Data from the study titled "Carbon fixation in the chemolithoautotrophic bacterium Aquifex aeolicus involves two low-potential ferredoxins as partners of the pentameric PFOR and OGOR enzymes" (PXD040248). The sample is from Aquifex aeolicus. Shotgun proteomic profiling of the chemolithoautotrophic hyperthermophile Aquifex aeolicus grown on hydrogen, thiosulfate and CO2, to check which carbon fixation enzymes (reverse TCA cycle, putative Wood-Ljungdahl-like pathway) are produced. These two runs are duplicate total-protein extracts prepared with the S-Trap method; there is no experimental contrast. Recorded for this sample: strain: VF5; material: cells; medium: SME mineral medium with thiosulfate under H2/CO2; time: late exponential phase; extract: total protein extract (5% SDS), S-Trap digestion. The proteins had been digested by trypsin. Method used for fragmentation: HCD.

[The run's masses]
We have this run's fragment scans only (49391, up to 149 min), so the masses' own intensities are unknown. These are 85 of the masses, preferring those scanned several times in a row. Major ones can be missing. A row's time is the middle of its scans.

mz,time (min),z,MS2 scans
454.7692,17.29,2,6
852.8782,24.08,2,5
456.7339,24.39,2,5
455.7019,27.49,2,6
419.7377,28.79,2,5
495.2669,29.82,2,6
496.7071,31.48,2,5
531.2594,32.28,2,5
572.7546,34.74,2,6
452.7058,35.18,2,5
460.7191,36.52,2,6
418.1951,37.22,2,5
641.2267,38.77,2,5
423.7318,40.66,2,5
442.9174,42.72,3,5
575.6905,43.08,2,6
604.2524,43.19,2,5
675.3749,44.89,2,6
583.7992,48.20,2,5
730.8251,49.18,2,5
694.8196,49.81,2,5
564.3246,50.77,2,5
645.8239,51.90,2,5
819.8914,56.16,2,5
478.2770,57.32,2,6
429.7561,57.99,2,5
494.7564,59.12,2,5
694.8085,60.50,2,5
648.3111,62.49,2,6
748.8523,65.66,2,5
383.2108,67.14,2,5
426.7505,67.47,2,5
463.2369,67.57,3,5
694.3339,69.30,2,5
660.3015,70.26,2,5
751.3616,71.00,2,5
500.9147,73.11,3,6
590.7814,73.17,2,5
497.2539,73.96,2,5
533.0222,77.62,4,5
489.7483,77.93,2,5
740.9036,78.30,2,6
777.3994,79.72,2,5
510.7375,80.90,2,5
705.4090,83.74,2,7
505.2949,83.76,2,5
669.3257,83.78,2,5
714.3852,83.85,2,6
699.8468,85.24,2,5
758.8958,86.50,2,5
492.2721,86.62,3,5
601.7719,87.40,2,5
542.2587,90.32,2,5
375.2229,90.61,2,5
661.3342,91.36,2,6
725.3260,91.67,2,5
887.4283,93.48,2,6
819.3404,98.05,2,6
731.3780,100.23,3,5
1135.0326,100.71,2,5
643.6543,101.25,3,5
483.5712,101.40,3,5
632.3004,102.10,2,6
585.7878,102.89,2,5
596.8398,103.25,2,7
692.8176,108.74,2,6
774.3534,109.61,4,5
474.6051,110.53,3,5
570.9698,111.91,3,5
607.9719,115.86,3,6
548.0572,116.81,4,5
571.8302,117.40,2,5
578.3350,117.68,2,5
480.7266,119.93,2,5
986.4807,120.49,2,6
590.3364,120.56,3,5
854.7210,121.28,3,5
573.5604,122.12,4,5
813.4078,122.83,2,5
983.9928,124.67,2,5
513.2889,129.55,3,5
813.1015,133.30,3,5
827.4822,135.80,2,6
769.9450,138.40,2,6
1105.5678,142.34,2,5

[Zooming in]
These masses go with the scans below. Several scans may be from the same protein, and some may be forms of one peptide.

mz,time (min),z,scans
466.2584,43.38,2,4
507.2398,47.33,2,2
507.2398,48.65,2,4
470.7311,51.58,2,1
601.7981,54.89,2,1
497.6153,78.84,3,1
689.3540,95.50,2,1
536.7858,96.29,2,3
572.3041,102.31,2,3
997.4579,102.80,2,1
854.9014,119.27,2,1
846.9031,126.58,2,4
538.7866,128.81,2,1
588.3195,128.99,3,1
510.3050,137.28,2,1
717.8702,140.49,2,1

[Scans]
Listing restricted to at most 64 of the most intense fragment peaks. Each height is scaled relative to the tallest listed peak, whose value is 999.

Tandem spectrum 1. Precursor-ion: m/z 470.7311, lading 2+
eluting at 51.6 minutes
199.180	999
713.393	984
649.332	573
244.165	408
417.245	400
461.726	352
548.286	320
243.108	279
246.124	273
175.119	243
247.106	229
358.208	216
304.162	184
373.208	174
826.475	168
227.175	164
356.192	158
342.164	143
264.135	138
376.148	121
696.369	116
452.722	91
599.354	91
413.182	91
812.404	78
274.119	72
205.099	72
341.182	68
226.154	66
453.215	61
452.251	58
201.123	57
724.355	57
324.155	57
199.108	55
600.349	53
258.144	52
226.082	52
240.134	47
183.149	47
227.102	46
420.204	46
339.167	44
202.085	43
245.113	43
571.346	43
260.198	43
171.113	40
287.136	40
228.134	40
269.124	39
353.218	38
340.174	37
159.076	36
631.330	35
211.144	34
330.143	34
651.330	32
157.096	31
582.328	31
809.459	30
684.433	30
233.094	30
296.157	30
Suggested sequence: QYTMIER (almost certain)
Ion assignments:
649.332: y5+
417.245: y3+
461.726: prec-H2O++
548.286: y4+
175.119: y1+
304.162: y2+
264.135: a2+
376.148: b3-NH3+
812.404: y6+
274.119: b2-H2O+
287.136: y2-NH3+

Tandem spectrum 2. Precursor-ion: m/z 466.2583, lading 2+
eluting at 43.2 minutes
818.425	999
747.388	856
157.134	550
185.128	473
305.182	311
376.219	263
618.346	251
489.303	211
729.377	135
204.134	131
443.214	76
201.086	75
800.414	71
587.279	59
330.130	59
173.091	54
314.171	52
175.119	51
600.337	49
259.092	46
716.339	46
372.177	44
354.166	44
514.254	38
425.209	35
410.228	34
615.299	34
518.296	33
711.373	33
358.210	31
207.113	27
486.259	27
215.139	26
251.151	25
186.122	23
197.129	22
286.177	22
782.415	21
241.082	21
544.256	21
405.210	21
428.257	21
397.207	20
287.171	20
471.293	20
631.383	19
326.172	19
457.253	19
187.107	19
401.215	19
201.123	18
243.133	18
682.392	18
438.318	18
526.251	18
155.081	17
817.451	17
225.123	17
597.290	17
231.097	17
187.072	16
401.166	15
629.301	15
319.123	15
Suggested sequence: IAEELATGK (almost certain)
Ion assignments:
818.425: y8+
747.388: y7+
157.134: a2+
185.128: b2+
305.182: y3+
376.219: y4+
618.346: y6+
489.303: y5+
729.377: y7-H2O+
204.134: y2+
443.214: b4+
201.086: internal AE
800.414: y8-H2O+
330.130: internal AEE
173.091: internal AT
314.171: b3+
600.337: y6-H2O+
259.092: internal EE
372.177: internal EEL
354.166: internal EEL-H2O
358.210: y4-H2O+
215.139: internal EL-CO
186.122: y2-H2O+
286.177: a3+
241.082: internal EE-H2O
287.171: y3-H2O+
471.293: y5-H2O+
457.253: prec-H2O++
187.107: y2-NH3+
243.133: internal EL
155.081: internal AT-H2O
225.123: internal EL-H2O
231.097: internal EE-CO

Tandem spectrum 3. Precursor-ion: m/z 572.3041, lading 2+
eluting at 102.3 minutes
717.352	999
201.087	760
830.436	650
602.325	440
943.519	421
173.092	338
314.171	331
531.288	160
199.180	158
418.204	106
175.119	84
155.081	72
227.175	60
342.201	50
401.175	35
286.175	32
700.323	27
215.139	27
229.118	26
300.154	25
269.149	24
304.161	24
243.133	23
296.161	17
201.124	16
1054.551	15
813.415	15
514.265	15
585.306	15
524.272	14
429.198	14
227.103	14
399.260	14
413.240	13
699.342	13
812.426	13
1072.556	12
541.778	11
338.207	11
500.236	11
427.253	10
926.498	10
Suggested sequence: AELLDALNER (almost certain)
Ion assignments:
717.352: y6+
201.087: b2+
830.436: y7+
602.325: y5+
943.519: y8+
173.092: a2+
314.171: b3+
531.288: y4+
199.180: internal LL-CO
418.204: y3+
175.119: y1+
227.175: internal LL
342.201: internal LLD
401.175: y3-NH3+
286.175: a3+
700.323: y6-NH3+
215.139: internal EL-CO
229.118: internal LD
300.154: internal LDA
304.161: y2+
243.133: internal EL
296.161: b3-H2O+
201.124: internal LD-CO
1054.551: y9-H2O+
813.415: y7-NH3+
514.265: y4-NH3+
524.272: b5-H2O+
399.260: a4+
413.240: internal LLDA
699.342: y6-H2O+
812.426: y7-H2O+
1072.556: y9+
427.253: b4+
926.498: y8-NH3+

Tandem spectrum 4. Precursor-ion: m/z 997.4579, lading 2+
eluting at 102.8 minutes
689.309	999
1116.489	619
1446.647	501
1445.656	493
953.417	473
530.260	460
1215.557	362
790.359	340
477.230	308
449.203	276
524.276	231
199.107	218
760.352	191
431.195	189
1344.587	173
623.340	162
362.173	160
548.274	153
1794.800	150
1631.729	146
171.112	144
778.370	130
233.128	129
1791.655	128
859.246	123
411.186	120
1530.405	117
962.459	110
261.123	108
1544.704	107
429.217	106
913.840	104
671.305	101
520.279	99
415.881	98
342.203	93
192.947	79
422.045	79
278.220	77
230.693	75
Suggested sequence: no reliable match
Several fragments fit a peptide of similar m/z: TPYSVTEVYYTPDGSGEK, charge 2, m/z 996.96; its peaks: b2+ 199.107, b3+ 362.173, b4+ 449.203, y5+ 477.230, b5+ 548.274, y7+ 689.309, y8+ 790.359, y9+ 953.417, y10+ 1116.489, y11+ 1215.557, y12+ 1344.587, y14+ 1544.704, y16+ 1794.800

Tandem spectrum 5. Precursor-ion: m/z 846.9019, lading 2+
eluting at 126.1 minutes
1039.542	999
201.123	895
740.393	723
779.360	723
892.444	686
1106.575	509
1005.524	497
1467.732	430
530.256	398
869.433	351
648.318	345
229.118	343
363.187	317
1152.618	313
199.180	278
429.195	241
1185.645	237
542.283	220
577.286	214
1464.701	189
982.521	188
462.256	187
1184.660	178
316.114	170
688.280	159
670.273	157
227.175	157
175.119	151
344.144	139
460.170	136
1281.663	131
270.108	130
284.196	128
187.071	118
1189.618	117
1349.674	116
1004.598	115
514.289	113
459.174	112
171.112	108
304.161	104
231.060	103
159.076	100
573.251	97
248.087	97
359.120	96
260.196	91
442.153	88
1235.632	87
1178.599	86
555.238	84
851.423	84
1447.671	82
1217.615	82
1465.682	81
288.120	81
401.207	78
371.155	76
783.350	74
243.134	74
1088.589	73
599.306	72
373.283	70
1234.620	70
Suggested sequence: DIDDQTLIMADVSEK (almost certain)
Ion assignments:
201.123: a2+
779.360: y7+
892.444: y8+
1106.575: y10+
1005.524: y9+
648.318: y6+
229.118: b2+
363.187: y3+
577.286: y5+
1464.701: y13+
462.256: y4+
688.280: b6+
670.273: b6-H2O+
344.144: b3+
460.170: internal DDQT
187.071: internal AD
1349.674: y12+
459.174: b4+
231.060: internal DD
159.076: internal AD-CO
359.120: internal DDQ
1235.632: y11+ M+1
1447.671: y13-NH3+
1217.615: y11-NH3+
783.350: b7-H2O+
1234.620: y11+
Probably co-isolated: IIGEEIGLEPIPEER, charge 2, m/z 847.45; its peaks: y1+ 175.119, b2+ 227.175, b3+ 284.196, y2+ 304.161, y4+ 530.256, b5+ 542.283, y6+ 740.393, y7+ 869.433, y8+ 982.521, y9+ 1039.542, y10+ 1152.618, y11+ 1281.663, y13+ 1467.732

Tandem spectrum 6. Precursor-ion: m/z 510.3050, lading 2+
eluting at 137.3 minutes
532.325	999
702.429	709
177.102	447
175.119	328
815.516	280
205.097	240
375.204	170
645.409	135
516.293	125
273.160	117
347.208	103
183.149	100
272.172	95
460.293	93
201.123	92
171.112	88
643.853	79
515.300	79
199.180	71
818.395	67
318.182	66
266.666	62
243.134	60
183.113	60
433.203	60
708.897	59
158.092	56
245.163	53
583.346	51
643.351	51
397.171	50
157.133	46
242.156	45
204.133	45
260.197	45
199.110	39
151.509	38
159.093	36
Suggested sequence: GFLGIPIFR (almost certain)
Ion assignments:
532.325: y4+
702.429: y6+
177.102: a2+
175.119: y1+
815.516: y7+
205.097: b2+
375.204: b4+
645.409: y5+
347.208: a4+
171.112: internal LG
515.300: y4-NH3+
318.182: b3+
266.666: y4++
158.092: y1-NH3+

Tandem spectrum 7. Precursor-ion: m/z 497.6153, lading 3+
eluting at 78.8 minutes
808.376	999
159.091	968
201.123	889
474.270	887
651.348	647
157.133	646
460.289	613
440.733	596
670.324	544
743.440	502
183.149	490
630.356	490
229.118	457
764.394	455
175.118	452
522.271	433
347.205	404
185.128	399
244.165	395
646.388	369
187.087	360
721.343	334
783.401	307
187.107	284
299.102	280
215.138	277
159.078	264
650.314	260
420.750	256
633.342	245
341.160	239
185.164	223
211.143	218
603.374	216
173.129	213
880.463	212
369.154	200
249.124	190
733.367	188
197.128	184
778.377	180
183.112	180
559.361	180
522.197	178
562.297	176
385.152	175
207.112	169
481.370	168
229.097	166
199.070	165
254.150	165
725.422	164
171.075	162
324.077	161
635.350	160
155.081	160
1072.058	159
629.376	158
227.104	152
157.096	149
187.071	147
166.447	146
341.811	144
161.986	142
Suggested sequence: none found

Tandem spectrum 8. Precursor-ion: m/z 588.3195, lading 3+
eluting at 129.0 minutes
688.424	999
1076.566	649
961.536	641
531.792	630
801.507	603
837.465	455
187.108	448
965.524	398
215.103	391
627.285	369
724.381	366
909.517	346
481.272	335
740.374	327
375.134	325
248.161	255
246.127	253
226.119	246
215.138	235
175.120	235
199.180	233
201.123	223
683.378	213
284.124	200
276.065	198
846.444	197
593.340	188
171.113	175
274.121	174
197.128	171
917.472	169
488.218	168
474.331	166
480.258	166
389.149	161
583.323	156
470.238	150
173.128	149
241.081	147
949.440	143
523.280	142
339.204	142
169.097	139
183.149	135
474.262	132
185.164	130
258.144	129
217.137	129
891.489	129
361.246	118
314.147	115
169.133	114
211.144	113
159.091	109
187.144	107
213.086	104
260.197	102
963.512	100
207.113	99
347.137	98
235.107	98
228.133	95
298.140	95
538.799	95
Suggested sequence: AIKQM[Oxidation]VDC[Carbamidomethyl]LVDLLTK (highly likely)
Ion assignments:
688.424: y6+
1076.566: y9+
961.536: y8+
801.507: y7+
481.272: y8++
375.134: internal VDC[Carbamidomethyl]
248.161: y2+
488.218: internal VDC[Carbamidomethyl]L
474.331: y4+
389.149: internal DC[Carbamidomethyl]L
361.246: y3+

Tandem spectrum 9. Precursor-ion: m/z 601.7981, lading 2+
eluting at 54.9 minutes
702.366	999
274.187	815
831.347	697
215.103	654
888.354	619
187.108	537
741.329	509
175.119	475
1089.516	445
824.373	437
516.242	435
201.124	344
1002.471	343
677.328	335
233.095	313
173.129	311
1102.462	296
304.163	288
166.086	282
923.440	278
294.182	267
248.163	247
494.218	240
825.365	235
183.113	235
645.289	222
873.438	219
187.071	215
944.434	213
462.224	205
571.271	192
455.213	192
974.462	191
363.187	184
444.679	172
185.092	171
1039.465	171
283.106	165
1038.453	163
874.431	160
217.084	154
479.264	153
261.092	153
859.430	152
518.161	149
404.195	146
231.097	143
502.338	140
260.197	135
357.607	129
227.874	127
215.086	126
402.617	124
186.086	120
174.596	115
Suggested sequence: LSEGNPIEDTK (highly likely)
Ion assignments:
702.366: y6+
1089.516: y10+
201.124: b2+
1002.471: y9+
173.129: a2+
248.163: y2+
183.113: b2-H2O+
873.438: y8+
455.213: internal PIED
363.187: y3+
1039.465: b10-NH3+
1038.453: b10-H2O+
Probably co-isolated: VDVM[Oxidation]DM[Oxidation]GQFK, charge 2, m/z 601.26; its peaks: b2+ 215.103, y2+ 294.182, y4+ 479.264, y6+ 741.329, y7+ 888.354, y9+ 1102.462

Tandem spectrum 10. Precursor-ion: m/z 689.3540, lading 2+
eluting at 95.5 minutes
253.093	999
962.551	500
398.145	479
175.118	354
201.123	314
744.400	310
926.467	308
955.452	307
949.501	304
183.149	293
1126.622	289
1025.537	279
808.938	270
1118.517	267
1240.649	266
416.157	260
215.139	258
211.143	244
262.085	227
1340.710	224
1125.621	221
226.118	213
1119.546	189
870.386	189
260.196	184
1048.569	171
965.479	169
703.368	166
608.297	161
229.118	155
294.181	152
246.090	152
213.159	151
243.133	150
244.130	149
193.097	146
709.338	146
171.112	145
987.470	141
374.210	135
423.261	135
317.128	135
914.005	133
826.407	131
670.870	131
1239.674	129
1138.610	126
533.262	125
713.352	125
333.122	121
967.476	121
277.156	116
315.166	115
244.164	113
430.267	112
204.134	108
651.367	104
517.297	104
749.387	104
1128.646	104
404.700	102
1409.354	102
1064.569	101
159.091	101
Suggested sequence: HDYPLTVEYLK (almost certain)
Ion assignments:
253.093: b2+
962.551: y8+
398.145: b3-H2O+
955.452: b8+
1126.622: y9+ M+1
1118.517: b9+
1240.649: y10+
416.157: b3+
1125.621: y9+
260.196: y2+
703.368: internal PLTVEY
709.338: b6-H2O+
374.210: internal YPL
423.261: y3+
826.407: b7+
651.367: y5+
404.700: b7-H2O++

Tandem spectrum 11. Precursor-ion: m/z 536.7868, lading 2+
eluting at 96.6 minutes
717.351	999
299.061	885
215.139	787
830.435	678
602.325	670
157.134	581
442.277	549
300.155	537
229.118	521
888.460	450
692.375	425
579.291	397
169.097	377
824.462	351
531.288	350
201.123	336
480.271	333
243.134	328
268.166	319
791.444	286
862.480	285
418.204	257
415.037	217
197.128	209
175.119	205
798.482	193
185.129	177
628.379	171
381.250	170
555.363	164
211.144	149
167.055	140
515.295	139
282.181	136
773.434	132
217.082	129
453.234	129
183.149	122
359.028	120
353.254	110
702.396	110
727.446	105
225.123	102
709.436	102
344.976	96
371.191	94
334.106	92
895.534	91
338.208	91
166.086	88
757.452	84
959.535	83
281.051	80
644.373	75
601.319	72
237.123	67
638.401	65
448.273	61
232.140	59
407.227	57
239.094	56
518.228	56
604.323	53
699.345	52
Compared with scan 3, the neutral mass is about 71.03 Da lighter. The peaks in common include scan 3's y1+, y3+, y4+, y5+, y6+ and y7+. Shifted by that mass: that scan's b3+ to 243.134 (b2+ here).
Suggested sequence: ELLDALNER (almost certain)
Ion assignments:
717.351: y6+
215.139: a2+
830.435: y7+
602.325: y5+
300.155: internal LDA
531.288: y4+
243.134: b2+
418.204: y3+
175.119: y1+
453.234: b4-H2O+
225.123: b2-H2O+
338.208: b3-H2O+
699.345: y6-H2O+

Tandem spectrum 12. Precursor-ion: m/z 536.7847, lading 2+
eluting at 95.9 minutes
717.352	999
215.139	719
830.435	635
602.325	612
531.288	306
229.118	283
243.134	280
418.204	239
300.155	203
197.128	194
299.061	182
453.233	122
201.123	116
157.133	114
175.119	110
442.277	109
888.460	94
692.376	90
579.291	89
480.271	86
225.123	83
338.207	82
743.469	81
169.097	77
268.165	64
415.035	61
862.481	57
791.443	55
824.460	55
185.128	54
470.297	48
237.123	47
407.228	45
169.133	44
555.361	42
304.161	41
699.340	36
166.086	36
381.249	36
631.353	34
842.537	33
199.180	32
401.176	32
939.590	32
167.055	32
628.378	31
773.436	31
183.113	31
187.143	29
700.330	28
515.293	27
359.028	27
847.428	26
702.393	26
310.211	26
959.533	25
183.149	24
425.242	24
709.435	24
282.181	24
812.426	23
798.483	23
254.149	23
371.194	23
Same precursor as scan 11. Shared peaks include that scan's b2+, y1+, y3+, y4+, y5+, y6+ and y7+.
Suggested sequence: ELLDALNER (almost certain)
Ion assignments:
717.352: y6+
215.139: a2+
830.435: y7+
602.325: y5+
531.288: y4+
229.118: internal LD
243.134: b2+
418.204: y3+
300.155: internal LDA
453.233: b4-H2O+
201.123: internal LD-CO
157.133: internal AL-CO
175.119: y1+
225.123: b2-H2O+
338.207: b3-H2O+
185.128: internal AL
304.161: y2+
699.340: y6-H2O+
401.176: y3-NH3+
700.330: y6-NH3+
812.426: y7-H2O+

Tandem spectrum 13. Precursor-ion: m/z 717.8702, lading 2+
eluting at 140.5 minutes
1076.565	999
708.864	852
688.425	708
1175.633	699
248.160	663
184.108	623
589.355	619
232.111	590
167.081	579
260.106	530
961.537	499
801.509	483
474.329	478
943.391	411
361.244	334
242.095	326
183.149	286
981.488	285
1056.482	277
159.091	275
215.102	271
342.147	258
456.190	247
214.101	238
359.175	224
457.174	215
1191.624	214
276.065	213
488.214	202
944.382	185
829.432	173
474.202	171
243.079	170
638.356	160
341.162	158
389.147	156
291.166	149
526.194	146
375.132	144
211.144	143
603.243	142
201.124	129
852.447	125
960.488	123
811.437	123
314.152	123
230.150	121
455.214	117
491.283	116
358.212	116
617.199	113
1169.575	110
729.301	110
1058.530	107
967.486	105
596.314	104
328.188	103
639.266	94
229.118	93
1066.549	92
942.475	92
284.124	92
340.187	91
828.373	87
Against scan 8, the neutral mass is about 328.21 Da lighter. Shared peaks include scan 8's y2+, y3+, y4+, y6+, y7+, y8+ and y9+.
Suggested sequence: QMVDC[Carbamidomethyl]LVDLLTK (almost certain)
Ion assignments:
1076.565: y9+
708.864: prec-H2O++
688.425: y6+
1175.633: y10+
248.160: y2+
589.355: y5+
232.111: a2+
260.106: b2+
961.537: y8+
801.509: y7+
474.329: y4+
361.244: y3+
242.095: b2-H2O+
1056.482: b9-H2O+
215.102: internal VD
342.147: b3-NH3+
456.190: b4-H2O+
359.175: b3+
457.174: b4-NH3+
276.065: internal DC[Carbamidomethyl]
488.214: internal VDC[Carbamidomethyl]L
944.382: b8-NH3+
474.202: b4+
243.079: b2-NH3+
341.162: b3-H2O+
389.147: internal DC[Carbamidomethyl]L
375.132: internal VDC[Carbamidomethyl]
201.124: internal DL-CO
230.150: y2-H2O+
617.199: b5-NH3+
1169.575: b10-H2O+
729.301: b6-H2O+
328.188: internal LVD
229.118: internal DL
828.373: b7-H2O+

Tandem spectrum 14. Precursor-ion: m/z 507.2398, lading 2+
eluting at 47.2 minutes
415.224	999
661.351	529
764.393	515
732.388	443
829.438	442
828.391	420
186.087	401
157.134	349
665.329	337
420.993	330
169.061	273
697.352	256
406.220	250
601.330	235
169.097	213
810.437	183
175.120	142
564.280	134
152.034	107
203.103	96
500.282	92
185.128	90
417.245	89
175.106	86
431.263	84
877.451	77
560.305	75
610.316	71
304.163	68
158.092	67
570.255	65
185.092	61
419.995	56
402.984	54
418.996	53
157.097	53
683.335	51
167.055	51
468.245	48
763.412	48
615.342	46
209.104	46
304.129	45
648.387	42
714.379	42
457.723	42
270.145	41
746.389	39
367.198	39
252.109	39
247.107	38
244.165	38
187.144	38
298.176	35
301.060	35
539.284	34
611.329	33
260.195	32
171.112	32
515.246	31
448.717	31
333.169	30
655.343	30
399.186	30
Against scan 1, the neutral mass is about 73.02 Da heavier. Shared peaks include scan 1's y1+, y2+ and y3+.
Suggested sequence: GQYTM[Oxidation]IER (almost certain)
Ion assignments:
764.393: y6-CH4SO+
828.391: y6+
186.087: b2+
665.329: y5+
169.061: b2-NH3+
601.330: y5-CH4SO+
175.120: y1+
564.280: y4+
500.282: y4-CH4SO+
417.245: y3+
304.163: y2+
158.092: a2+
333.169: y5++
Probably co-isolated: TTISAATGYK, charge 2, m/z 506.77; its peaks: b2+ 203.103, y3+ 367.198, y4+ 468.245, y5+ 539.284, y6+ 610.316, y7+ 697.352, y8+ 810.437

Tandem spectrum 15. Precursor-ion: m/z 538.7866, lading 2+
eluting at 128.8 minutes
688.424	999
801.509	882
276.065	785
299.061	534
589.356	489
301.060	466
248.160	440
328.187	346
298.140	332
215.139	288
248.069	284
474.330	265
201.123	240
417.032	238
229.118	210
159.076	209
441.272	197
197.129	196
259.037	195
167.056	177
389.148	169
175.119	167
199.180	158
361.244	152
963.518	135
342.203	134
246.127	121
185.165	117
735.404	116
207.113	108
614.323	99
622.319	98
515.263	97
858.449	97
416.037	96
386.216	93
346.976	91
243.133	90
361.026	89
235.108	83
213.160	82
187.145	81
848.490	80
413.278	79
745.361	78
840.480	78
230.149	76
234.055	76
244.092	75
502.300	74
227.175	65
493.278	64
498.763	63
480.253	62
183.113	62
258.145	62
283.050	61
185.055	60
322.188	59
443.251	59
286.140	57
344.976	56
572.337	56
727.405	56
Compared with scan 13, the neutral mass is about 358.17 Da lighter. The peaks in common include scan 13's y2+, y3+, y4+, y5+, y6+ and y7+.
Suggested sequence: DC[Carbamidomethyl]LVDLLTK (almost certain)
Ion assignments:
688.424: y6+
801.509: y7+
276.065: b2+
589.356: y5+
248.160: y2+
328.187: internal LVD
248.069: a2+
474.330: y4+
441.272: internal LVDL
389.148: b3+
361.244: y3+
342.203: internal DLL
230.149: y2-H2O+
443.251: internal DLLT

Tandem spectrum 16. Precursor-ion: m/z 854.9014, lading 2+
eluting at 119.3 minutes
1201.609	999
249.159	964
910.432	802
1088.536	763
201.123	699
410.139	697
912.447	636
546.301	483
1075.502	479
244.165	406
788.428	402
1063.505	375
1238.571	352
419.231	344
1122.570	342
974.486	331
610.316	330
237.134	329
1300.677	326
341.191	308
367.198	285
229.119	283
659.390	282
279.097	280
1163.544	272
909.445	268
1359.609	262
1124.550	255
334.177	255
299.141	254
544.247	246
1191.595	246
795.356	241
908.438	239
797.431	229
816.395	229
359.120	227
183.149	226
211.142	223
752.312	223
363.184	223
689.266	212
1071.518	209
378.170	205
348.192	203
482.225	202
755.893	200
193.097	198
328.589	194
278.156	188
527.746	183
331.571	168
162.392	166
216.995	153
Relative to scan 5, this peptide measures about 16.00 Da heavier. The peaks in common include that scan's b2+ and y3+. Shifted by that mass: that scan's y7+ to 795.356, y8+ to 908.438, y10+ to 1122.570.
Suggested sequence: DIDDQTLIM[Oxidation]ADVSEK (highly likely)
Ion assignments:
201.123: a2+
1122.570: y10+
229.119: b2+
909.445: y8+ M+1
795.356: y7+
908.438: y8+
363.184: y3+

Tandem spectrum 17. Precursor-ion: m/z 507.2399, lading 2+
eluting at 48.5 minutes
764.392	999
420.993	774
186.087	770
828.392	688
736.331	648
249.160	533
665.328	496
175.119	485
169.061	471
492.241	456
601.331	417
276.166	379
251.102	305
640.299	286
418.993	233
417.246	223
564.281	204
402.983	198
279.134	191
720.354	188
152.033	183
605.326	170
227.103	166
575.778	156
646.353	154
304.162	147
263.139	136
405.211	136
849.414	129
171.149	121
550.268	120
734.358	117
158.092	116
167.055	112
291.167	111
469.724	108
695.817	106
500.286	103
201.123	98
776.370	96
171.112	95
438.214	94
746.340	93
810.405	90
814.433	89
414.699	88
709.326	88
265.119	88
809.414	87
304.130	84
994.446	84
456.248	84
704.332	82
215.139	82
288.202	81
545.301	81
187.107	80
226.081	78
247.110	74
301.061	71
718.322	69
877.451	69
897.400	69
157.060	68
The same precursor as scan 14. Shared peaks include scan 14's b2+, y1+, y2+, y3+, y4+, y5+ and y6+.
Suggested sequence: GQYTM[Oxidation]IER (almost certain)
Ion assignments:
764.392: y6-CH4SO+
186.087: b2+
828.392: y6+
665.328: y5+
175.119: y1+
169.061: b2-NH3+
601.331: y5-CH4SO+
417.246: y3+
564.281: y4+
304.162: y2+
158.092: a2+
469.724: y7-H2O++
500.286: y4-CH4SO+
414.699: y6++

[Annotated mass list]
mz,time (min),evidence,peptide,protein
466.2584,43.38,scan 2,IAEELATGK,Periplasmic serine protease (O66996)
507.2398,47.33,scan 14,GQYTM[Oxidation]IER,rpsG2
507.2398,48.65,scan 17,GQYTM[Oxidation]IER,rpsG2
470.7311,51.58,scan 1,QYTMIER,rpsG2 (or a close relative)
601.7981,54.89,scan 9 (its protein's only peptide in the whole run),LSEGNPIEDTK,ATPase BadF/BadG/BcrA/BcrD type domain-containing protein (O66634) (rests on one peptide)
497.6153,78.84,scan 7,not assigned,-
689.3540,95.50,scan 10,HDYPLTVEYLK,Periplasmic serine protease (O66996)
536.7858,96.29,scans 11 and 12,ELLDALNER,rpsG2 (or a close relative)
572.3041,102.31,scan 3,AELLDALNER,rpsG2 (or a close relative)
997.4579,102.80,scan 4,not assigned,-
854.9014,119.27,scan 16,DIDDQTLIM[Oxidation]ADVSEK,Periplasmic serine protease (O66996)
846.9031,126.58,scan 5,DIDDQTLIMADVSEK,Periplasmic serine protease (O66996)
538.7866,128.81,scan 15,DC[Carbamidomethyl]LVDLLTK,Periplasmic serine protease (O66996)
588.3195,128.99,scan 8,AIKQM[Oxidation]VDC[Carbamidomethyl]LVDLLTK,Periplasmic serine protease (O66996)
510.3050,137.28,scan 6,GFLGIPIFR,Periplasmic serine protease (O66996)
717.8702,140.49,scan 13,QMVDC[Carbamidomethyl]LVDLLTK,Periplasmic serine protease (O66996)

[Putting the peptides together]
- Scans 1, 3, 11, 12, 14 and 17: 4 peptides of Small ribosomal subunit protein uS7B (rpsG2, O66944). These scans cover residues 116-123 and 126-135 of its 160 residues. 3 of the peptides could also come from a close relative.
- Scans 2, 5, 6, 8, 10, 13, 15 and 16: 7 peptides of Periplasmic serine protease (aq_814, O66996). These scans cover residues 63-71, 178-207, 218-226 and 229-239 of its 288 residues.